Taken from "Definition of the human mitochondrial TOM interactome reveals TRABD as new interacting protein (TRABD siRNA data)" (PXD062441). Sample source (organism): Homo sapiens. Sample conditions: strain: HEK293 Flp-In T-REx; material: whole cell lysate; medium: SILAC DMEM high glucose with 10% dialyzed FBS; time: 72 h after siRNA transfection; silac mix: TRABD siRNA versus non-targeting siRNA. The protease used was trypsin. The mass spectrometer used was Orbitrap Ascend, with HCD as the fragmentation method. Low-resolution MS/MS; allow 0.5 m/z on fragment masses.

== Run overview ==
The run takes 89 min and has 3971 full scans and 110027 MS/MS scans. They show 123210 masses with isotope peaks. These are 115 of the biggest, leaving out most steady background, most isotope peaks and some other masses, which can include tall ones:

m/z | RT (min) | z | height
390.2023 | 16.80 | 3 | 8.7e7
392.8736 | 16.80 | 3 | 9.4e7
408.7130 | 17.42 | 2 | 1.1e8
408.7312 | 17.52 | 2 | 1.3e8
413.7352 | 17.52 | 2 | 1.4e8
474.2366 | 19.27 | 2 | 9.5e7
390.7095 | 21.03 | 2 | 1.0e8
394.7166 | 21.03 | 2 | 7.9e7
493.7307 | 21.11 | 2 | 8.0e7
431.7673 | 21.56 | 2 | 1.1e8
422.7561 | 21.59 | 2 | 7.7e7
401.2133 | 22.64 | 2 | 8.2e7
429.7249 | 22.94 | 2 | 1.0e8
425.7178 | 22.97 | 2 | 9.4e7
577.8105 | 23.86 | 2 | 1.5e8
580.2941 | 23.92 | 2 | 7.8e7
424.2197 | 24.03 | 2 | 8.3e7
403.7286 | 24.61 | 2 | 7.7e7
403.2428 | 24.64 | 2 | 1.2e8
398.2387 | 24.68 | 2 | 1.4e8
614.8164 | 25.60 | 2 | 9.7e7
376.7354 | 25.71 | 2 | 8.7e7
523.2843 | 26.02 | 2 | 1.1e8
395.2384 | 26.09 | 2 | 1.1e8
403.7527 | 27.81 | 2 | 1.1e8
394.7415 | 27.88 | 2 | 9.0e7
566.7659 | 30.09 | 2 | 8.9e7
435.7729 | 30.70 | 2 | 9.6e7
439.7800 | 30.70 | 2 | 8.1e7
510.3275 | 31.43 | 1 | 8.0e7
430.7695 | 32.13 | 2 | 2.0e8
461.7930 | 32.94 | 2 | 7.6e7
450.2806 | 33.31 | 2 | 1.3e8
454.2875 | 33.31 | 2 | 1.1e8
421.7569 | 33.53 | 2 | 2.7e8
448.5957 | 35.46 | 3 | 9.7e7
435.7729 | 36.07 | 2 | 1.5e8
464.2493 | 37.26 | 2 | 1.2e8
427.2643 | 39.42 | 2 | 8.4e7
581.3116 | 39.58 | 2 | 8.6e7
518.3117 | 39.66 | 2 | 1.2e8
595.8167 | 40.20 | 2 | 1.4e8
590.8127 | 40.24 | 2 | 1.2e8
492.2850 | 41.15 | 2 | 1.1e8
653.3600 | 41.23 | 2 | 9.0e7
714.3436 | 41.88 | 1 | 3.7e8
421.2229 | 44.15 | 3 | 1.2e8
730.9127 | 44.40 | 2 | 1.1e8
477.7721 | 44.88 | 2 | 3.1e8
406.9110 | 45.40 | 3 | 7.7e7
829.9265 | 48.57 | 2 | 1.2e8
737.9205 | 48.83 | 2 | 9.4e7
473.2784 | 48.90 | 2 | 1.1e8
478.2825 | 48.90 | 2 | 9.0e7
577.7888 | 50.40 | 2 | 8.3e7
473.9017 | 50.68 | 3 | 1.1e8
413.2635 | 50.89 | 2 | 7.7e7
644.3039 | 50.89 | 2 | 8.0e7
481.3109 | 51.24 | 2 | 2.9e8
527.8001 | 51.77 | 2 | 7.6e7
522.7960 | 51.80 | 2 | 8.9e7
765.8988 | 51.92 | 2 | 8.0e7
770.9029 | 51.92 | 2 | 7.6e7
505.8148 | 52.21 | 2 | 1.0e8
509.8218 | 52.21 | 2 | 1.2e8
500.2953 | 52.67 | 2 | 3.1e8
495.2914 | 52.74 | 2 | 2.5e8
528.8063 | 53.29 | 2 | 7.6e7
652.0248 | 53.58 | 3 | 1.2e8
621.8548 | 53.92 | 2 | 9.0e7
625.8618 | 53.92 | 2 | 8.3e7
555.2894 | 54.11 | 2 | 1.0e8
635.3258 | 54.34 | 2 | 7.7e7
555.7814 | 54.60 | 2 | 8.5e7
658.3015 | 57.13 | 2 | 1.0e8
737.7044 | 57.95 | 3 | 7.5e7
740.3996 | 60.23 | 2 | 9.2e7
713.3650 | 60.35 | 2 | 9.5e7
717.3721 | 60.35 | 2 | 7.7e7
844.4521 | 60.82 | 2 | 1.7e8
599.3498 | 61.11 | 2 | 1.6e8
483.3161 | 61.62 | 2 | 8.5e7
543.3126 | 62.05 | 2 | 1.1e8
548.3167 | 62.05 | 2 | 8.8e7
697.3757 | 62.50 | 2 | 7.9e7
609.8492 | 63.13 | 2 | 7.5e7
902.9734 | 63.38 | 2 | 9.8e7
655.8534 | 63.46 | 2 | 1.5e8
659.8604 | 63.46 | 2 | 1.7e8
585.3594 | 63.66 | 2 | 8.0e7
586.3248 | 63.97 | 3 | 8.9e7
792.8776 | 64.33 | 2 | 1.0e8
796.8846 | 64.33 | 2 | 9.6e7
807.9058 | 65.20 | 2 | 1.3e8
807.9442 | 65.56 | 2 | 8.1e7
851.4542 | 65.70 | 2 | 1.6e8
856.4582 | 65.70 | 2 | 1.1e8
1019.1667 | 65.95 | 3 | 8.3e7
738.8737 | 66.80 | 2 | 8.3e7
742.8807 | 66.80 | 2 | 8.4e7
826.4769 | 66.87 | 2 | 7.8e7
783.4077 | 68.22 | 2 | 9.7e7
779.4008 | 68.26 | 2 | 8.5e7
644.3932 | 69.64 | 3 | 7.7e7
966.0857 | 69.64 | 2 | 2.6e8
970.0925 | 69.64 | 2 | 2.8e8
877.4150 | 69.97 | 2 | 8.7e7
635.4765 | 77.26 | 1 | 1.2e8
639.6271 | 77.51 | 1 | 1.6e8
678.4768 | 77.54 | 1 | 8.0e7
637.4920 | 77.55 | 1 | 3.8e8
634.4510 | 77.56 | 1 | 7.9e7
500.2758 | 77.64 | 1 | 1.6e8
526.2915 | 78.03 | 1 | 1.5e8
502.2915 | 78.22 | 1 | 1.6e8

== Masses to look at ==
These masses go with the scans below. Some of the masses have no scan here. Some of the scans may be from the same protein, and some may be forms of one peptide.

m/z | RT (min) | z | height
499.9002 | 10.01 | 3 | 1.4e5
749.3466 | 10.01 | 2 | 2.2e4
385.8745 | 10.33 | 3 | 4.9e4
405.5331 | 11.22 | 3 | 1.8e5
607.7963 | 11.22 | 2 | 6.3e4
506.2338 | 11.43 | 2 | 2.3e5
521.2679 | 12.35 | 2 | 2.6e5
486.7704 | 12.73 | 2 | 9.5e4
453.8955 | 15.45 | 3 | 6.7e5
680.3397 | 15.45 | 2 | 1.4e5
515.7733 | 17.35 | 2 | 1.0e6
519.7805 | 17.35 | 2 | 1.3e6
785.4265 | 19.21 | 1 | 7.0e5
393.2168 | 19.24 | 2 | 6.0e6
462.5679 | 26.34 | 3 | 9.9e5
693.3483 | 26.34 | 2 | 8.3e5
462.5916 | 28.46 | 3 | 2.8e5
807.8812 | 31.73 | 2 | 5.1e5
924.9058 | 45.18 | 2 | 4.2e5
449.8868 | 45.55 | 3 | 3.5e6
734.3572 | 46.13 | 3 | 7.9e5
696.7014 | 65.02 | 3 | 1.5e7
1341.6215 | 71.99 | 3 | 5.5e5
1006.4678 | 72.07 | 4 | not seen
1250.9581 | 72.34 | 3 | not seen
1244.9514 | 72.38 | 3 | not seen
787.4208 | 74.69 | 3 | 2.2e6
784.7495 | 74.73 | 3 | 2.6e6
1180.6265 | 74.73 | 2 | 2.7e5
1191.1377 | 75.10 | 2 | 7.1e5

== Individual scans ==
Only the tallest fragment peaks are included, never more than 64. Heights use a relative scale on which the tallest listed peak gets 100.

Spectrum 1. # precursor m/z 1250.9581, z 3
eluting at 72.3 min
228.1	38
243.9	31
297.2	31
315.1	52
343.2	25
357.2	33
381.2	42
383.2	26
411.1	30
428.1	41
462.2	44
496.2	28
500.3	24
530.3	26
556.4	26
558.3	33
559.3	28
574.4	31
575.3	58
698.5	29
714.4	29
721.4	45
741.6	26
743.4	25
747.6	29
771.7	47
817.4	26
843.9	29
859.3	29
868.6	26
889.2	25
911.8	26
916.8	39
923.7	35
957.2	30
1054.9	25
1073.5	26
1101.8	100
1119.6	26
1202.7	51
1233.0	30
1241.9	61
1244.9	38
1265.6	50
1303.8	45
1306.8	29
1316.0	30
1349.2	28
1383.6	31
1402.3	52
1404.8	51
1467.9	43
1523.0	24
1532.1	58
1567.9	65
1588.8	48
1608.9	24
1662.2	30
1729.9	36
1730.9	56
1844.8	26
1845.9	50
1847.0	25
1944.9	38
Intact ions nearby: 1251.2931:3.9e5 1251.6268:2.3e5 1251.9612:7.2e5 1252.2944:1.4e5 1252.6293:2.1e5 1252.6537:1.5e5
ID: INEAFIEMATTEDAQAAVDYYTTTPALVFGK[Label:13C(6)15N(2)]PVR[Label:13C(6)15N(4)] (secure)
Peak annotations:
b2+ 228.1
b3+ 357.2
y3+ 381.2
b4+ 428.1
y4-NH3+ 500.3
y5-H2O+ 556.4
b5-NH3+ 558.3
y5+ 574.4
b5+ 575.3
y6+ 721.4
b7+ 817.4
b16++ 868.6
y25+++ 911.8
y16++ 923.7
y10+ 1101.8
y11+ 1202.7
parent-H2O+++ 1244.9
y23++ 1265.6
y12+ 1303.8
y24++ 1316.0
y26++ 1402.3
y13+ 1404.8
y27++ 1467.9
y28++ 1532.1
y14+ 1567.9
y29++ 1588.8
b30-H2O++ 1608.9
y30++ 1662.2
y15+ 1730.9
y16+ 1845.9
y16+ iso1 1847.0
y17+ 1944.9

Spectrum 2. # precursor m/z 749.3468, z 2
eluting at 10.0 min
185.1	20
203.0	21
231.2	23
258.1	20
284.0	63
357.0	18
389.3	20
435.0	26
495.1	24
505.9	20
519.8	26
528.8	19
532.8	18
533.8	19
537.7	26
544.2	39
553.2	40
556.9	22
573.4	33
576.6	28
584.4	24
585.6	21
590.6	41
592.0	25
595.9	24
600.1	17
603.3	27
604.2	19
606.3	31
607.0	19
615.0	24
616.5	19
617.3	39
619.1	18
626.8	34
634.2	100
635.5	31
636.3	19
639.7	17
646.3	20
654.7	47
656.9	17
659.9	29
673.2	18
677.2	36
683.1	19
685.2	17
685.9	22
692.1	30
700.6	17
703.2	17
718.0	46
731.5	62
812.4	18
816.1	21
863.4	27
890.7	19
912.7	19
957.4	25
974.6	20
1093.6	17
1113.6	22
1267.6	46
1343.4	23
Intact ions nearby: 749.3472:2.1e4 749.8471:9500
ID: TESSTEGK[Label:13C(6)15N(2)]EQEEK[Label:13C(6)15N(2)] (secure)
Peak annotations:
a2+ 203.0
b2+ 231.2
y2+ 284.0
y10++ 590.6
y11++ 634.2
b7+ 692.1
y7+ 863.4
b9+ 957.4
y9+ 1093.6
y11+ 1267.6
b12+ 1343.4

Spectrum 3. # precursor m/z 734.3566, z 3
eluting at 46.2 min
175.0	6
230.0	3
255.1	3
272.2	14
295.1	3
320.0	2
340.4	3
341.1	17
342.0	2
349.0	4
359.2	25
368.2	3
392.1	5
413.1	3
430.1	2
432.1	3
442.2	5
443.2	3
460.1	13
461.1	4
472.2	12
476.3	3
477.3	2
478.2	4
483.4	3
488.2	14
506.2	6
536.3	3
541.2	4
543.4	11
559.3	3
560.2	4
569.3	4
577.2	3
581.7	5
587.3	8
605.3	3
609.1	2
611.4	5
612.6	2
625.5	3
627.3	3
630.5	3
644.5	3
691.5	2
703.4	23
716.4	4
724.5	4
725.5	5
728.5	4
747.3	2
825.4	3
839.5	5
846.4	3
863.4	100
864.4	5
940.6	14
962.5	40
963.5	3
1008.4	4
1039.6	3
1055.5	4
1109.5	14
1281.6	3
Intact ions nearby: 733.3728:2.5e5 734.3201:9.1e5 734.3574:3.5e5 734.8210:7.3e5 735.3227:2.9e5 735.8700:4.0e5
ID: [Carbamidomethyl]-KPTDGASSSNC[Carbamidomethyl]VTDISHLVR (outside chance)
Peak annotations:
a2+ 255.1
y15-H2O+++ 543.4
y5+ 611.4
y5+ iso1 612.6
b6+ 627.3
y6+ 724.5
y8+ 940.6
y19++ 1008.4
y9+ 1039.6

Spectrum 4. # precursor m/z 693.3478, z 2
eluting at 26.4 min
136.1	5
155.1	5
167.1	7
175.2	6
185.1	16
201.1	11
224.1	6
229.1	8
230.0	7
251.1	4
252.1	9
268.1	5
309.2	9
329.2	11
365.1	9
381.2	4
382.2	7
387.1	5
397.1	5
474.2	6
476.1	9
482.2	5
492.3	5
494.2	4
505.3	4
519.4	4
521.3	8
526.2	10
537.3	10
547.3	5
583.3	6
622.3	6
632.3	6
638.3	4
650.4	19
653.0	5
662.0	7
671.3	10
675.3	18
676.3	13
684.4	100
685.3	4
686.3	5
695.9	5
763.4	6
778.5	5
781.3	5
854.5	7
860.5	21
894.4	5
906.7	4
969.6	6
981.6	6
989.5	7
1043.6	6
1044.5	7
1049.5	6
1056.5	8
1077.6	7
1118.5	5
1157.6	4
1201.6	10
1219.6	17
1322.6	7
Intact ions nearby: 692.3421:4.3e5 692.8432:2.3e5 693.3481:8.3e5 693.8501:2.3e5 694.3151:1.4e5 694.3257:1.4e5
ID: R[Label:13C(6)15N(4)]TEEGPTLSYGR[Label:13C(6)15N(4)] (secure)
Peak annotations:
immonium Y 136.1
y1-H2O+ 167.1
y1+ 185.1
y2-H2O+ 224.1
b2-NH3+ 251.1
b2+ 268.1
b3+ 397.1
y4-H2O+ 474.2
y4+ 492.3
b4+ 526.2
b5+ 583.3
parent-H2O++ 684.4
b7-H2O+ 763.4
b7+ 781.3
y8+ 860.5
b8+ 894.4
b9+ 981.6
y9+ 989.5
y10+ 1118.5
b11+ 1201.6
y11+ 1219.6

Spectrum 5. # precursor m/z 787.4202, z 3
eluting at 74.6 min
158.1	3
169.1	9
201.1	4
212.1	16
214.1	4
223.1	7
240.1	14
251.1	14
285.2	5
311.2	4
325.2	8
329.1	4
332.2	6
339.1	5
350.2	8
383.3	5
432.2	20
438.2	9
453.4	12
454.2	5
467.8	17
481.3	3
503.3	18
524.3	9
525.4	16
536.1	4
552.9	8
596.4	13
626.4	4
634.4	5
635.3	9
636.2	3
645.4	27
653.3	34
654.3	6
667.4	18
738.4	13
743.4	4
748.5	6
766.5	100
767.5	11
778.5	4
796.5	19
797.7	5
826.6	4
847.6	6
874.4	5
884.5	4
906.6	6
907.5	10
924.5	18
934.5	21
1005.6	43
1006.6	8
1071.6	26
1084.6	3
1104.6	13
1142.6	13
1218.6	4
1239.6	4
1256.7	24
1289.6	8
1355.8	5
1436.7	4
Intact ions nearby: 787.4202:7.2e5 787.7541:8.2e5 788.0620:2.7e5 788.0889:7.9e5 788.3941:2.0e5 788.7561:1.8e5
ID: HLVMGDIPAAVNAFQEAASLLGK[Label:13C(6)15N(2)] (secure)
Peak annotations:
y2+ 212.1
a2+ 223.1
b2+ 251.1
y3+ 325.2
b3-H2O+ 332.2
b3+ 350.2
b8++ 432.2
y4+ 438.2
b9++ 467.8
b4+ 481.3
b10++ 503.3
y5+ 525.4
b11++ 552.9
y6+ 596.4
b6-H2O+ 635.3
b6-H2O+ iso1 636.2
b13++ 645.4
b6+ 653.3
b6+ iso1 654.3
y7+ 667.4
a7+ 738.4
b7-H2O+ 748.5
b7+ 766.5
b7+ iso1 767.5
y8-H2O+ 778.5
y8+ 796.5
y8+ iso1 797.7
b16++ 847.6
y9-NH3+ 907.5
y9+ 924.5
b9+ 934.5
b10+ 1005.6
b10+ iso1 1006.6
y10+ 1071.6
b11+ 1104.6
y11+ 1142.6
b12+ 1218.6
y12-NH3+ 1239.6
y12+ 1256.7
b13+ 1289.6
y13+ 1355.8
b14+ 1436.7

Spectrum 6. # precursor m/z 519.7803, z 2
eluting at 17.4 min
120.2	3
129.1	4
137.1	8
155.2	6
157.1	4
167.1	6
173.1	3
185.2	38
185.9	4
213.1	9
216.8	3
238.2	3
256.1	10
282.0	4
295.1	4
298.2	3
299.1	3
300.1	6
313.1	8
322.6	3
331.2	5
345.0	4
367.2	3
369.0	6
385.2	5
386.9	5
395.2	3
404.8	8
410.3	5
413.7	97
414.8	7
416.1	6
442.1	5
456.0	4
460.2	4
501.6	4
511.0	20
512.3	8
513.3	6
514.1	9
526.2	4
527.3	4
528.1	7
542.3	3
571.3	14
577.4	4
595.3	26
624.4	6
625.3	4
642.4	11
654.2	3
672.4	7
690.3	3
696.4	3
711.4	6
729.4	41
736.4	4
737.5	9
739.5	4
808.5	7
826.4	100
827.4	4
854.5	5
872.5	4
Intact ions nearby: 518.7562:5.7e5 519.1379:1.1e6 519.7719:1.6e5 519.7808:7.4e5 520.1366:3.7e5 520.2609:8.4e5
ID: LVPSQEETK[Label:13C(6)15N(2)] (secure)
Peak annotations:
y1-H2O+ 137.1
y1+ 155.2
a2+ 185.2
b2+ 213.1
y2-H2O+ 238.2
y2+ 256.1
y3-H2O+ 367.2
y3+ 385.2
y7++ 413.7
parent-H2O++ 511.0
y4+ 514.1
y5-H2O+ 624.4
y5+ 642.4
y6-H2O+ 711.4
y6+ 729.4
y7-H2O+ 808.5
y7+ 826.4
y7+ iso1 827.4

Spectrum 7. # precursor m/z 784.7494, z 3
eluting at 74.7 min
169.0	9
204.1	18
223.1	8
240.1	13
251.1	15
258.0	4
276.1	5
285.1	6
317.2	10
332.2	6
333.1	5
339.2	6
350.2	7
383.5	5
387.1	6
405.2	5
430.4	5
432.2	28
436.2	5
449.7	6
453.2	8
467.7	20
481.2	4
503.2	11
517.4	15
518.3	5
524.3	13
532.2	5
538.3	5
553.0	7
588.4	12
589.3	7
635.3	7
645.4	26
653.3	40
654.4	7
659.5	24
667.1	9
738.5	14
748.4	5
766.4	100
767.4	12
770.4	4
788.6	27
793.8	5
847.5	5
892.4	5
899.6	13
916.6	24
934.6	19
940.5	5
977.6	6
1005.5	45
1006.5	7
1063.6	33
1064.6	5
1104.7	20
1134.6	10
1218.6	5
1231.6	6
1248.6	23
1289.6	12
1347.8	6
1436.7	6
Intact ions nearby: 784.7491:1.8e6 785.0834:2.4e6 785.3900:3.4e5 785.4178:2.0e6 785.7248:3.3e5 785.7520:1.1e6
Relative to scan 5, the neutral mass is about 8.01 Da lighter. The peaks in common include scan 5's b10++, b11+, b11++, b12+, b13+, b13++, b14+ and b16++. Shifted by that mass: scan 5's y2+ to 204.1, y3+ to 317.2, y4+ to 430.4, y5+ to 517.4, y6+ to 588.4.
ID: HLVMGDIPAAVNAFQEAASLLGK (secure)
Peak annotations:
y2+ 204.1
a2+ 223.1
b2+ 251.1
y3+ 317.2
b3-H2O+ 332.2
b3+ 350.2
y4+ 430.4
b8++ 432.2
a4+ 453.2
b9++ 467.7
b4+ 481.2
b10++ 503.2
y5+ 517.4
y5+ iso1 518.3
y10++ 532.2
b5+ 538.3
b11++ 553.0
y6+ 588.4
b6-H2O+ 635.3
b13++ 645.4
b6+ 653.3
b6+ iso1 654.4
y7+ 659.5
a7+ 738.5
b7-H2O+ 748.4
b7+ 766.4
b7+ iso1 767.4
y8-H2O+ 770.4
y8+ 788.6
y16++ 793.8
b16++ 847.5
y9+ 916.6
b9+ 934.6
a10+ 977.6
b10+ 1005.5
b10+ iso1 1006.5
y10+ 1063.6
y10+ iso1 1064.6
b11+ 1104.7
y11+ 1134.6
b12+ 1218.6
y12-NH3+ 1231.6
y12+ 1248.6
b13+ 1289.6
y13+ 1347.8
b14+ 1436.7

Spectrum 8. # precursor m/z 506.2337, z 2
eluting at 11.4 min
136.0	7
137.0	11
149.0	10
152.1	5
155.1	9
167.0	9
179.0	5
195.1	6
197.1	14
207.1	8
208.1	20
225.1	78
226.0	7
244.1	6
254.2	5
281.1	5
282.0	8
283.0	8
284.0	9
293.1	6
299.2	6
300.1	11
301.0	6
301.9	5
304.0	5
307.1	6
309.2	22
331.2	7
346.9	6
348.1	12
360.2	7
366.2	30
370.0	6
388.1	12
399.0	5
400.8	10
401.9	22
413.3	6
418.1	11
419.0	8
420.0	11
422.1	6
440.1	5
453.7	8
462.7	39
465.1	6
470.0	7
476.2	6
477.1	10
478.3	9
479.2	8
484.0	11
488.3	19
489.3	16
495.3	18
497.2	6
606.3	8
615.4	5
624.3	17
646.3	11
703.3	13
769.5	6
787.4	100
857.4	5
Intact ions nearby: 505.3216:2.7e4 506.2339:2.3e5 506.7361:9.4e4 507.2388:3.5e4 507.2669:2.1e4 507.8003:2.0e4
ID: SHYEEGPGK[Label:13C(6)15N(2)] (secure)
Peak annotations:
immonium Y 136.0
y1-H2O+ 137.0
y1+ 155.1
y2-NH3+ 195.1
a2+ 197.1
b2-H2O+ 207.1
b2+ 225.1
y3+ 309.2
a3+ 360.2
y4+ 366.2
b3+ 388.1
b7++ 400.8
y8++ 462.7
y5+ 495.3
parent-H2O++ 497.2
y6-H2O+ 606.3
y6+ 624.3
b5+ 646.3
b6+ 703.3
y7+ 787.4
b8+ 857.4

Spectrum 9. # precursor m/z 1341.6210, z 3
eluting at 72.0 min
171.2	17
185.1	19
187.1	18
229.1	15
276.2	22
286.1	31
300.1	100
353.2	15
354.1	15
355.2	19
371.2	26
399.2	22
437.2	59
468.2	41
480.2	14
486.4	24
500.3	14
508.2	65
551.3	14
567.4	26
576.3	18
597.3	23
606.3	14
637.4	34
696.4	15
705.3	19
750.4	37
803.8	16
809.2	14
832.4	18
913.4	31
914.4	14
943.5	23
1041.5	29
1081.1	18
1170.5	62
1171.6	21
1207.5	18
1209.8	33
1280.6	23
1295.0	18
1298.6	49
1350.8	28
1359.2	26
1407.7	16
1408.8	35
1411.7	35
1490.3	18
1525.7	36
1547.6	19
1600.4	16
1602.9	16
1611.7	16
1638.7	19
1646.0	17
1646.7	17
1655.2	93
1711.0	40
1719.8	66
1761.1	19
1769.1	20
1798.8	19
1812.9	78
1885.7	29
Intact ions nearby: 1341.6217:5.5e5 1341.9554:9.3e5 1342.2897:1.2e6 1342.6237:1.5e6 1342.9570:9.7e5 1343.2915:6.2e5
ID: LGEVSVESENYVQAVEEFQSC[Carbamidomethyl]LNLQEQYLEAHDR[Label:13C(6)15N(4)] (secure)
Peak annotations:
b2+ 171.2
y1+ 185.1
y2+ or b3+ 300.1
b4+ 399.2
y3+ 437.2
b5-H2O+ 468.2
b5+ 486.4
y4+ 508.2
b6-H2O+ 567.4
y5+ 637.4
b7-H2O+ 696.4
y6+ 750.4
y7+ 913.4
y7+ iso1 914.4
y15++ 943.5
y8+ 1041.5
y17++ 1081.1
y9+ 1170.5
y9+ iso1 1171.6
b11+ 1207.5
y19++ 1209.8
y10-H2O+ 1280.6
y21++ 1295.0
y10+ 1298.6
y22++ 1359.2
y23++ 1408.8
y11+ 1411.7
y24++ 1490.3
y12+ 1525.7
y25++ 1547.6
y26-H2O++ 1602.9
y26++ 1611.7
y13+ 1638.7
y27++ 1655.2
y28++ 1719.8
y29++ 1769.1
y14+ 1798.8
y30++ 1812.9

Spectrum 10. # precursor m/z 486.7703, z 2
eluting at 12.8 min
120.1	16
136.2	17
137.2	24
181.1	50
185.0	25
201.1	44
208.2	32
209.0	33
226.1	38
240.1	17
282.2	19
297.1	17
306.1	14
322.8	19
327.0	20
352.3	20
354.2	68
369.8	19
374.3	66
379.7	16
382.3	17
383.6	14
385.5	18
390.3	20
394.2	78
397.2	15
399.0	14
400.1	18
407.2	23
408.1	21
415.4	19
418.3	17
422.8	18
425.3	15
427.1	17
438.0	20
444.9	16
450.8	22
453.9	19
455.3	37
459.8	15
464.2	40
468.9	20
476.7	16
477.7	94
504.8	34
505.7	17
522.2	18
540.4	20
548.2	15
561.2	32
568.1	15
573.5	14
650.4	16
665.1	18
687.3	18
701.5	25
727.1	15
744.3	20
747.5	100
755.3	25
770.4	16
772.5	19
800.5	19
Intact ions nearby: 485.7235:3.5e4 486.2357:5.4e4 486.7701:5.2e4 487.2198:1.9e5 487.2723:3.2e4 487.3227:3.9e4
ID: QPPQQPAAK[Label:13C(6)15N(2)] (secure)
Peak annotations:
y1-H2O+ 137.2
y2-H2O+ or b2-H2O+ 208.2
y2+ or b2+ 226.1
y3+ 297.1
b3-NH3+ 306.1
y7++ 374.3
y4+ 394.2
y8++ 422.8
parent-H2O++ 477.7
y5+ 522.2
b5-H2O+ 561.2
y6+ 650.4
y7+ 747.5

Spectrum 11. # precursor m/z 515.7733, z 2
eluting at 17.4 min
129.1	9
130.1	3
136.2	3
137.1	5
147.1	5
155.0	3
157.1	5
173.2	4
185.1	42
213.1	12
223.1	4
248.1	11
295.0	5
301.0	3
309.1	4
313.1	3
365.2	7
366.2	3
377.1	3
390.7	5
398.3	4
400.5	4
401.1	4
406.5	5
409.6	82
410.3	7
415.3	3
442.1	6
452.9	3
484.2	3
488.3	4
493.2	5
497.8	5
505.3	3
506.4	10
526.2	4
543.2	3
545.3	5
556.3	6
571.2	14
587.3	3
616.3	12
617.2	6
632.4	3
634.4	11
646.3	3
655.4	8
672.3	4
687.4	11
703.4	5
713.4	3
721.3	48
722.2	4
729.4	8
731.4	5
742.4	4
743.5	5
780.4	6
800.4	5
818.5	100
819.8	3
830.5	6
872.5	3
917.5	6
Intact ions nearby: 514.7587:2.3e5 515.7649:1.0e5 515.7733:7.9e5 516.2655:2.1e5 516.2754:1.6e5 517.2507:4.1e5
Against scan 6, the neutral mass is about 8.01 Da lighter. Shared peaks include scan 6's b2+. Shifted by that mass: that scan's y1+ to 147.1, y2+ to 248.1, y3+ to 377.1, y5+ to 634.4, y6+ to 721.3.
ID: LVPSQEETK (secure)
Peak annotations:
y1-H2O+ 129.1
y1+ 147.1
a2+ 185.1
b2+ 213.1
y2+ 248.1
y3+ 377.1
y7++ 409.6
y4-H2O+ 488.3
y5-H2O+ 616.3
y5+ 634.4
y6-H2O+ 703.4
y6+ 721.3
y6+ iso1 722.2
y7-H2O+ 800.4
y7+ 818.5
y8+ 917.5

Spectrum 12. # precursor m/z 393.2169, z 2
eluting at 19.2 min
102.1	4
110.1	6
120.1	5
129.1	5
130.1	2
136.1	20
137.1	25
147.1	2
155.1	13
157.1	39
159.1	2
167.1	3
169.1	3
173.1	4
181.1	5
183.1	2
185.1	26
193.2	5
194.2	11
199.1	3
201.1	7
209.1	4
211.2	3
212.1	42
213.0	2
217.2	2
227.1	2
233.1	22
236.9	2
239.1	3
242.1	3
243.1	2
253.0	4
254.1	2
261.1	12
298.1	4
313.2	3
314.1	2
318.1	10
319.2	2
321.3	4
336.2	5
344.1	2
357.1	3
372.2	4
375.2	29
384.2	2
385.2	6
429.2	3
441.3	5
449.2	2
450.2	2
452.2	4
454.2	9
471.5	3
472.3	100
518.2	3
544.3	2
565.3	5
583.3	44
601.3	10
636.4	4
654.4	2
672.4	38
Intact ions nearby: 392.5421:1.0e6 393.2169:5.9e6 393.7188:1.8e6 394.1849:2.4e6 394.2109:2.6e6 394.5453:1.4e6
ID: LAEPYGK[Label:13C(6)15N(2)] (secure)
Peak annotations:
immonium Y 136.1
y1-H2O+ 137.1
y1+ 155.1
a2+ 157.1
b2-H2O+ 167.1
b2+ 185.1
y2-H2O+ 194.2
y2+ 212.1
y3+ 375.2
y4-H2O+ 454.2
y4+ 472.3
y5+ 601.3
y6-H2O+ 654.4
y6+ 672.4

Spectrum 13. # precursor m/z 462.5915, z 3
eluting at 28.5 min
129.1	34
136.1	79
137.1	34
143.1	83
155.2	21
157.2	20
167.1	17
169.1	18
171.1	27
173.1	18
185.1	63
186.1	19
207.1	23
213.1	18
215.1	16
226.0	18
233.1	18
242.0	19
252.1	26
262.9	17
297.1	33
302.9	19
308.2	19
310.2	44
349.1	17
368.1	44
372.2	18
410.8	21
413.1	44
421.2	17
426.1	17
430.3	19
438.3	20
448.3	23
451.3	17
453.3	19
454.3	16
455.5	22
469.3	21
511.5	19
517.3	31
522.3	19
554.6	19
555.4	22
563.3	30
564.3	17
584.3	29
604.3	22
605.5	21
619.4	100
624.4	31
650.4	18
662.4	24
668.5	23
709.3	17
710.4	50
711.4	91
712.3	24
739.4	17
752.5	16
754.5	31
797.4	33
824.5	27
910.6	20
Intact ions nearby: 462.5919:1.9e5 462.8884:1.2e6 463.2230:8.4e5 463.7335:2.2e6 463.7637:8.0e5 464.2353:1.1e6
ID: AQAAAPASVPAQAPK[Label:13C(6)15N(2)] (secure)
Peak annotations:
y1+ 155.2
y2+ 252.1
y6++ 310.2
b5+ 413.1
y4+ 451.3
y5+ 522.3
y6+ 619.4
b8+ 668.5

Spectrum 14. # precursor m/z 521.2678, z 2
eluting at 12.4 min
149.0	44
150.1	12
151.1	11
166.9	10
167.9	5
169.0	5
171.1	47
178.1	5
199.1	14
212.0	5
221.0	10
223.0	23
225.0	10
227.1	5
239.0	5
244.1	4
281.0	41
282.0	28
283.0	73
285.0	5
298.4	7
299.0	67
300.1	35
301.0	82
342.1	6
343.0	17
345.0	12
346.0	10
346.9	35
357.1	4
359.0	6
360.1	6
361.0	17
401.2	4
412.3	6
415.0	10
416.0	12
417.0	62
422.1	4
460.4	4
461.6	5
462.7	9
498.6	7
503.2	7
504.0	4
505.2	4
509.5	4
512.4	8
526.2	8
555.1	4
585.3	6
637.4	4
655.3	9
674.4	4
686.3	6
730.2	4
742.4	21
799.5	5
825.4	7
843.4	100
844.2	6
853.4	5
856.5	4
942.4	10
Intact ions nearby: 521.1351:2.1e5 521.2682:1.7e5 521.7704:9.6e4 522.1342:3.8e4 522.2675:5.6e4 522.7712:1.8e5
ID: VVTSENEAGK[Label:13C(6)15N(2)] (secure)
Peak annotations:
a2+ 171.1
b2+ 199.1
y2+ 212.0
y3+ 283.0
y4+ 412.3
y9-H2O++ 462.7
parent-H2O++ 512.4
y5+ 526.2
y6-H2O+ 637.4
y6+ 655.3
y7+ 742.4
y8-H2O+ 825.4
y8+ 843.4
y9+ 942.4

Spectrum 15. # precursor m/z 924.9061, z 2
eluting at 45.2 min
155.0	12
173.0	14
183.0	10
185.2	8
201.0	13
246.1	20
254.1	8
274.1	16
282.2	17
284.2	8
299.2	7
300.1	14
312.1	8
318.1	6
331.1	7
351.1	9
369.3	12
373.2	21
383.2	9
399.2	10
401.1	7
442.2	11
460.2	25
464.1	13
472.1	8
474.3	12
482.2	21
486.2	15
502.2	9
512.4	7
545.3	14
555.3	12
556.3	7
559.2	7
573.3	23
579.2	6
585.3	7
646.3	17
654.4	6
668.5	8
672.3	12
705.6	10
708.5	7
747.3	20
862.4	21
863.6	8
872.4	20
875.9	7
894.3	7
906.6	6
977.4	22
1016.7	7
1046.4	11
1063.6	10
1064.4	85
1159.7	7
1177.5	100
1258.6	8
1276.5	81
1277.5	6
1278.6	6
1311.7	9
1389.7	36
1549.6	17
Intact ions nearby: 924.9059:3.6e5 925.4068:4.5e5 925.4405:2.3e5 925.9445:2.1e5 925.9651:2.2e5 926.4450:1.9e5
ID: EAVC[Carbamidomethyl]IVLSDDTC[Carbamidomethyl]SDEK[Label:13C(6)15N(2)] (secure)
Peak annotations:
y1+ 155.0
a2+ 173.0
b2-H2O+ 183.0
b2+ 201.0
b3-H2O+ 282.2
y2+ 284.2
b3+ 300.1
y3+ 399.2
b4-H2O+ 442.2
b4+ 460.2
y4+ 486.2
a5+ 545.3
b5-H2O+ 555.3
b5+ 573.3
y5+ 646.3
b6-H2O+ 654.4
b6+ 672.3
y6+ 747.3
y7+ 862.4
y7+ iso1 863.6
b8+ 872.4
y8+ 977.4
y9-H2O+ 1046.4
y9+ 1064.4
y10+ 1177.5
y11-H2O+ 1258.6
y11+ 1276.5
y11+ iso1 1277.5
y12+ 1389.7
y13+ 1549.6

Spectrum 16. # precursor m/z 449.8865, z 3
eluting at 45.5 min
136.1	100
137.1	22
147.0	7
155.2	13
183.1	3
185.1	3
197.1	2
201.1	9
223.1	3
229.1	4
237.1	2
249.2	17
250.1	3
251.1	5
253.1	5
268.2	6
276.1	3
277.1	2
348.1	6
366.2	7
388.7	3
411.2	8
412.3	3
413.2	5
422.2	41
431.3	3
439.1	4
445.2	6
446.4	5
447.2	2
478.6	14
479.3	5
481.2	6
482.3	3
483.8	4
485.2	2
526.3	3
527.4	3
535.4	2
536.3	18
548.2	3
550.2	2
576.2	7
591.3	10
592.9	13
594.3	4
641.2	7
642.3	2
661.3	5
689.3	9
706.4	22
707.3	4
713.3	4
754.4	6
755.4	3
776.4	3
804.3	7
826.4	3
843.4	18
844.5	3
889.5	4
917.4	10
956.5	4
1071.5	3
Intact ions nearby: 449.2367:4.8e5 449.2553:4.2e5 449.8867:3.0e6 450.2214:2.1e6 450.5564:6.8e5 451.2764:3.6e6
ID: YLDLHDC[Carbamidomethyl]YLK[Label:13C(6)15N(2)] (secure)
Peak annotations:
immonium Y 136.1
y1+ 155.2
a2+ 249.2
y2+ 268.2
y6++ 422.2
y3+ 431.3
y7++ 478.6
y8++ 536.3
y4+ 591.3
y9++ 592.9
y5-NH3+ 689.3
y5+ 706.4
y5+ iso1 707.3
y6+ 843.4
y6+ iso1 844.5
b7+ 917.4
y7+ 956.5
y8+ 1071.5

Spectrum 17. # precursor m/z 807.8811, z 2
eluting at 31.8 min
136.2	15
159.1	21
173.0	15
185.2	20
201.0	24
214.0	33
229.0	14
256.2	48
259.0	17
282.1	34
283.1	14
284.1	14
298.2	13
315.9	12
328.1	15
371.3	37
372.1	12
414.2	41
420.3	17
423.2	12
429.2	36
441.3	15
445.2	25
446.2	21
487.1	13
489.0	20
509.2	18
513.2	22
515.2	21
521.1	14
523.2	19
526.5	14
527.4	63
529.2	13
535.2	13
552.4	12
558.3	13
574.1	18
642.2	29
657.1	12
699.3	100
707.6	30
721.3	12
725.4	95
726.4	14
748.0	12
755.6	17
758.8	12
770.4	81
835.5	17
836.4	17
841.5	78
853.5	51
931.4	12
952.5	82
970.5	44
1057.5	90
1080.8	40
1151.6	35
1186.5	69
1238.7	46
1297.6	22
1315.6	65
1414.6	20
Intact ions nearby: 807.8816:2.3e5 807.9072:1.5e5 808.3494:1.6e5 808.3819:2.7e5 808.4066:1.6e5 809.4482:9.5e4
ID: LSVEESEAAGDGVDTK[Label:13C(6)15N(2)] (secure)
Peak annotations:
a2+ 173.0
b2+ 201.0
y2+ 256.2
b3-H2O+ 282.1
y3+ 371.3
y3+ iso1 372.1
b4+ 429.2
y5-H2O+ 509.2
y5+ 527.4
y11++ 529.2
b5+ 558.3
y6+ 642.2
y7+ 699.3
y8+ 770.4
y9+ 841.5
y10+ 970.5
y11+ 1057.5
y12+ 1186.5
y13-H2O+ 1297.6
y13+ 1315.6
y14+ 1414.6

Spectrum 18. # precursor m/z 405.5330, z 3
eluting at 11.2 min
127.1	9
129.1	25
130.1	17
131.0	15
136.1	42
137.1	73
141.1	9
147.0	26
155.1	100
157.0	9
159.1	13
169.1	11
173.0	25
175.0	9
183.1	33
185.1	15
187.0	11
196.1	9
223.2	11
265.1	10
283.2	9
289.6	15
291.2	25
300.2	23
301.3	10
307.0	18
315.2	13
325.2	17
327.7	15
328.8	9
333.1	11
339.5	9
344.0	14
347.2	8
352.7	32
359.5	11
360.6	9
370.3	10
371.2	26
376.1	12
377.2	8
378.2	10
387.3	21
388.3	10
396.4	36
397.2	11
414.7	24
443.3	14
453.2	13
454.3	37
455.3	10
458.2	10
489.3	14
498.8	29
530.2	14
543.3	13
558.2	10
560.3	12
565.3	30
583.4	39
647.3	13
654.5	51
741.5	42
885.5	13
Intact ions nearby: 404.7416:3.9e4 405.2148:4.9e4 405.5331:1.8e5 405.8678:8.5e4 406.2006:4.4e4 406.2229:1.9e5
ID: EAEGSSAEYK[Label:13C(6)15N(2)]K[Label:13C(6)15N(2)] (secure)
Peak annotations:
immonium Y 136.1
y1-H2O+ 137.1
y1+ 155.1
b2-H2O+ 183.1
y2+ 291.2
y5++ 327.7
y6++ 371.2
b4+ 387.3
y8++ 443.3
y3+ 454.3
y3+ iso1 455.3
y10++ or b6-H2O+ 543.3
y4+ 583.4
y5+ 654.5
y6+ 741.5
y8+ 885.5

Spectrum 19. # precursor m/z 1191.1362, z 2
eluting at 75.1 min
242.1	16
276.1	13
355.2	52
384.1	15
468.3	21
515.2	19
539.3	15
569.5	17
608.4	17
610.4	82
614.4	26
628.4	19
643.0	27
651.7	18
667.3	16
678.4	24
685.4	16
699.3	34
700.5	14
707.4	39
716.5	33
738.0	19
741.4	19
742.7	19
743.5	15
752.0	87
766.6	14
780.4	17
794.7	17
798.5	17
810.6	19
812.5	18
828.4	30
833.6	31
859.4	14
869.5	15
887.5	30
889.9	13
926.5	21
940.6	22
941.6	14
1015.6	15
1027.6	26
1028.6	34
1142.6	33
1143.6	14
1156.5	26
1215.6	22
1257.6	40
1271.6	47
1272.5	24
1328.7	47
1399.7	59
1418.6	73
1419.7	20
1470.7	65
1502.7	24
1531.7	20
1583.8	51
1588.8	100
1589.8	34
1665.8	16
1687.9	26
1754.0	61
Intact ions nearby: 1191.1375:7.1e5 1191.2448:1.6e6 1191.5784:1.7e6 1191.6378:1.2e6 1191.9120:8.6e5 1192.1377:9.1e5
ID: DLSAAGIGLLAAATQSLSMPASLGR[Label:13C(6)15N(4)] (secure)
Peak annotations:
y2+ 242.1
y3+ 355.2
b6+ 515.2
y6+ 610.4
b7+ 628.4
b8-H2O+ 667.3
b8+ 685.4
y7+ 741.4
b9-H2O+ 780.4
b9+ 798.5
y8+ 828.4
y10+ 1028.6
y11+ 1156.5
y12+ 1257.6
y13+ 1328.7
y14+ 1399.7
y15+ 1470.7
y16+ 1583.8
y18+ 1754.0

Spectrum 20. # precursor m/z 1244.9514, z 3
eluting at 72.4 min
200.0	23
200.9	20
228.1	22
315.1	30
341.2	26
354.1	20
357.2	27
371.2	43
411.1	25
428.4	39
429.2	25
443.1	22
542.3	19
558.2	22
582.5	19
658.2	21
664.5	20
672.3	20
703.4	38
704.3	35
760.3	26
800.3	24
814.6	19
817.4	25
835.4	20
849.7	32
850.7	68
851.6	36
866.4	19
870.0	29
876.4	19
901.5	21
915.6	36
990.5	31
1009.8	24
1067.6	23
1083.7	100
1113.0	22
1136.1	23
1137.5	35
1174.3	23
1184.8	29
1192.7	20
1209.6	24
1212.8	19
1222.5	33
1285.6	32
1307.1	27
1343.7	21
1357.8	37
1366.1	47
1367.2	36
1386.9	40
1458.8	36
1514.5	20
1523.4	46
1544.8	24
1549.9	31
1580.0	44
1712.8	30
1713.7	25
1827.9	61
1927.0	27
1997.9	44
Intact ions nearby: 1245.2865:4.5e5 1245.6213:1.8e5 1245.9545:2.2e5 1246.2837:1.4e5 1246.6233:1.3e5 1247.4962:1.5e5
Compared with scan 1, the neutral mass is about 18.02 Da lighter. Recurring here: that scan's b2+, b3+, b4+ and b7+. Moved by the same mass: that scan's y6+ to 703.4, y10+ to 1083.7, y11+ to 1184.8, y12+ to 1285.6, y13+ to 1386.9.
ID: INEAFIEMATTEDAQAAVDYYTTTPALVFGKPVR (secure)
Peak annotations:
a2+ 200.0
b2+ 228.1
y3-NH3+ 354.1
b3+ 357.2
y3+ 371.2
b4-NH3+ 411.1
b4+ 428.4
y10++ 542.3
b5-NH3+ 558.2
y6+ 703.4
b7-NH3+ 800.3
b7+ 817.4
y8+ 915.6
y10+ 1083.7
b21++ 1174.3
y11+ 1184.8
y12+ 1285.6
y24++ 1307.1
y25++ 1357.8
y13+ 1386.9
y27++ 1458.8
y28-H2O++ 1514.5
y28++ 1523.4
y14+ 1549.9
y29++ 1580.0
y15+ 1712.8
y15+ iso1 1713.7
y16+ 1827.9
y17+ 1927.0
y18+ 1997.9

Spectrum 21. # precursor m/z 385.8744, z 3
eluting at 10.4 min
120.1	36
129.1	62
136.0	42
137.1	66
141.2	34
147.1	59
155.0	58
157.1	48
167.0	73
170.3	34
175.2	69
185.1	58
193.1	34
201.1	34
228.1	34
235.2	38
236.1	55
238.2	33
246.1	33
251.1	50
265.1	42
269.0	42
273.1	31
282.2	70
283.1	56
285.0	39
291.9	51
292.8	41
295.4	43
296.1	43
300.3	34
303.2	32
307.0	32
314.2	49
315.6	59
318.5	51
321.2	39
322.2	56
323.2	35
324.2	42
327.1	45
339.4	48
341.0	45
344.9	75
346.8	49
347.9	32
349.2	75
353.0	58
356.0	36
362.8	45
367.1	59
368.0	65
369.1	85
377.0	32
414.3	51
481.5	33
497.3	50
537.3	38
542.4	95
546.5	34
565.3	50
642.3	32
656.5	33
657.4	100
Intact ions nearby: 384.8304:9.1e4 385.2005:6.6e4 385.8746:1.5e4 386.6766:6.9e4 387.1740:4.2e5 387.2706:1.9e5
ID: R[Label:13C(6)15N(4)]K[Label:13C(6)15N(2)]PEEESPR[Label:13C(6)15N(4)] (outside chance)
Peak annotations:
y1+ 185.1
y2+ 282.2
b2+ 303.2
y5++ 314.2
y3+ 369.1

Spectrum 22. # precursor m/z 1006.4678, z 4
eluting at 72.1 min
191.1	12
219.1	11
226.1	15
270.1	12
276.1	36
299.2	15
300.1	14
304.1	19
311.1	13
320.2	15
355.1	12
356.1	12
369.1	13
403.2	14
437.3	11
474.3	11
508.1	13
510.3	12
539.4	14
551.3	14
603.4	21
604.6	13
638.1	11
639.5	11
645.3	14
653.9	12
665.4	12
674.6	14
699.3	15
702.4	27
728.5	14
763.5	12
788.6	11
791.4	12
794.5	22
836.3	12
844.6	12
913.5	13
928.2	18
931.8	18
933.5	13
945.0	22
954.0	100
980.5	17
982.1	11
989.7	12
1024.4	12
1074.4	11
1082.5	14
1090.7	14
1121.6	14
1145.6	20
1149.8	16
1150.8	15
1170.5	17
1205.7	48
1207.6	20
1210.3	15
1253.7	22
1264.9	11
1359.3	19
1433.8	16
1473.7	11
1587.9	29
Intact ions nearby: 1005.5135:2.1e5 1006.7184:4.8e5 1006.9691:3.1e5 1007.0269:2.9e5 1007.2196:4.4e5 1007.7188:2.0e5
Same neutral mass as scan 9, in a different charge state and at about the same time. Shared peaks include scan 9's b11+, y3+, y4+, y7+, y9+ and y22++.
ID: LGEVSVESENYVQAVEEFQSC[Carbamidomethyl]LNLQEQYLEAHDR[Label:13C(6)15N(4)] (probable)
Peak annotations:
y3++ 219.1
y3+ 437.3
y4+ 508.1
y12++ 763.5
y7+ 913.5
y8-NH3+ 1024.4
y18++ 1145.6
y9+ 1170.5
b11+ 1207.6
y19++ 1210.3
y22++ 1359.3

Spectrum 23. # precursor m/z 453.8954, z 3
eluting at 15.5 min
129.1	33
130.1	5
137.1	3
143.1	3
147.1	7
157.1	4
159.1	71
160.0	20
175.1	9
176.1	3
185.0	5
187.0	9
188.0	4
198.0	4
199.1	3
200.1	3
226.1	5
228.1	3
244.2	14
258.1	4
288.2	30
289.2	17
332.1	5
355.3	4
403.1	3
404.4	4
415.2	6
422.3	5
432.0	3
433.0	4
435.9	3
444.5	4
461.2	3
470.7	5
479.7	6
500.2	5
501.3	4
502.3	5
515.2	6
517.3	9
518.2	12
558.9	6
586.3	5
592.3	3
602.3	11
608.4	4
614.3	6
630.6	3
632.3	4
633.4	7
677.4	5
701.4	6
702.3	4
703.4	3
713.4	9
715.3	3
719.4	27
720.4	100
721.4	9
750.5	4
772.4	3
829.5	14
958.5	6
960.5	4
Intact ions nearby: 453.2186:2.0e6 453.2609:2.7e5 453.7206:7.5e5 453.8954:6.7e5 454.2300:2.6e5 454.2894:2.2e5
ID: EGAEEGEKAKSPK (secure)
Peak annotations:
y1-H2O+ 129.1
y1+ 147.1
a2+ 159.1
b2+ 187.0
y2+ 244.2
b3+ 258.1
b10++ 515.2
b11++ 558.9

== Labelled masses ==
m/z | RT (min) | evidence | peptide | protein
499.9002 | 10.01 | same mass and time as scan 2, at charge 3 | TESSTEGK[Label:13C(6)15N(2)]EQEEK[Label:13C(6)15N(2)] | MATR3
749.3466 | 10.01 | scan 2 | TESSTEGK[Label:13C(6)15N(2)]EQEEK[Label:13C(6)15N(2)] | MATR3
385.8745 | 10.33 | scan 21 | R[Label:13C(6)15N(4)]K[Label:13C(6)15N(2)]PEEESPR[Label:13C(6)15N(4)] (only a guess) | NASP, if the peptide is right
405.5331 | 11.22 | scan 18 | EAEGSSAEYK[Label:13C(6)15N(2)]K[Label:13C(6)15N(2)] | NASP
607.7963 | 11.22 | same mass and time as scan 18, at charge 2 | EAEGSSAEYK[Label:13C(6)15N(2)]K[Label:13C(6)15N(2)] | NASP
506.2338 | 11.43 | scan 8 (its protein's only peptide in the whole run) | SHYEEGPGK[Label:13C(6)15N(2)] | COX7C (rests on one peptide)
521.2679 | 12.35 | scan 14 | VVTSENEAGK[Label:13C(6)15N(2)] | NASP
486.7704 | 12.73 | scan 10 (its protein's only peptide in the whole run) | QPPQQPAAK[Label:13C(6)15N(2)] | CCDC86 (rests on one peptide)
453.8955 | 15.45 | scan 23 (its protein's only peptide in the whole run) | EGAEEGEKAKSPK | PRX (rests on one peptide)
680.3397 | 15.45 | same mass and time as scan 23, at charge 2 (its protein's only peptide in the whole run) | EGAEEGEKAKSPK | PRX (rests on one peptide)
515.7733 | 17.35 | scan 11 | LVPSQEETK | NASP
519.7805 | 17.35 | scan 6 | LVPSQEETK[Label:13C(6)15N(2)] | NASP
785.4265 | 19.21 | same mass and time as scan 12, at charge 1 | LAEPYGK[Label:13C(6)15N(2)] | MATR3
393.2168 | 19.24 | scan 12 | LAEPYGK[Label:13C(6)15N(2)] | MATR3
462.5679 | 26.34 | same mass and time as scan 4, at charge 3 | R[Label:13C(6)15N(4)]TEEGPTLSYGR[Label:13C(6)15N(4)] | MATR3
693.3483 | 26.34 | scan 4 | R[Label:13C(6)15N(4)]TEEGPTLSYGR[Label:13C(6)15N(4)] | MATR3
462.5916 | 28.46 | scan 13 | AQAAAPASVPAQAPK[Label:13C(6)15N(2)] | RPL29
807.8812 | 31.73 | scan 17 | LSVEESEAAGDGVDTK[Label:13C(6)15N(2)] | NASP
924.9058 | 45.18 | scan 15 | EAVC[Carbamidomethyl]IVLSDDTC[Carbamidomethyl]SDEK[Label:13C(6)15N(2)] | VCP
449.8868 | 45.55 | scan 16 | YLDLHDC[Carbamidomethyl]YLK[Label:13C(6)15N(2)] | SF3A3
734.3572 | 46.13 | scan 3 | [Carbamidomethyl]-KPTDGASSSNC[Carbamidomethyl]VTDISHLVR (only a guess) | NASP, if the peptide is right
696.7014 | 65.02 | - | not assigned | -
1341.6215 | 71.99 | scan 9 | LGEVSVESENYVQAVEEFQSC[Carbamidomethyl]LNLQEQYLEAHDR[Label:13C(6)15N(4)] | NASP
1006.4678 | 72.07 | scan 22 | LGEVSVESENYVQAVEEFQSC[Carbamidomethyl]LNLQEQYLEAHDR[Label:13C(6)15N(4)] | NASP
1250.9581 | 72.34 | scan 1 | INEAFIEMATTEDAQAAVDYYTTTPALVFGK[Label:13C(6)15N(2)]PVR[Label:13C(6)15N(4)] | MATR3
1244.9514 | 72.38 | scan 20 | INEAFIEMATTEDAQAAVDYYTTTPALVFGKPVR | MATR3
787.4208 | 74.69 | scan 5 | HLVMGDIPAAVNAFQEAASLLGK[Label:13C(6)15N(2)] | NASP
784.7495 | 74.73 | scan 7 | HLVMGDIPAAVNAFQEAASLLGK | NASP
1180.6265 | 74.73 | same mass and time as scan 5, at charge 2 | HLVMGDIPAAVNAFQEAASLLGK[Label:13C(6)15N(2)] | NASP
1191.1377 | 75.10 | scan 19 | DLSAAGIGLLAAATQSLSMPASLGR[Label:13C(6)15N(4)] | MATR3

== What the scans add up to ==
- Scans 1, 2, 4, 12, 19 and 20: 5 peptides of Matrin-3 (MATR3, P43243). These scans cover residues 20-44, 149-160, 434-467, 516-522 and 618-630 of its 847 residues.
- Scans 5, 6, 7, 9, 11, 14, 17, 18 and 22: 6 peptides of Nuclear autoantigenic sperm protein (NASP, P49321). These scans cover residues 53-75, 318-327, 418-442, 548-581 and 627-637 of its 788 residues. Scans 3 and 21 may belong here too.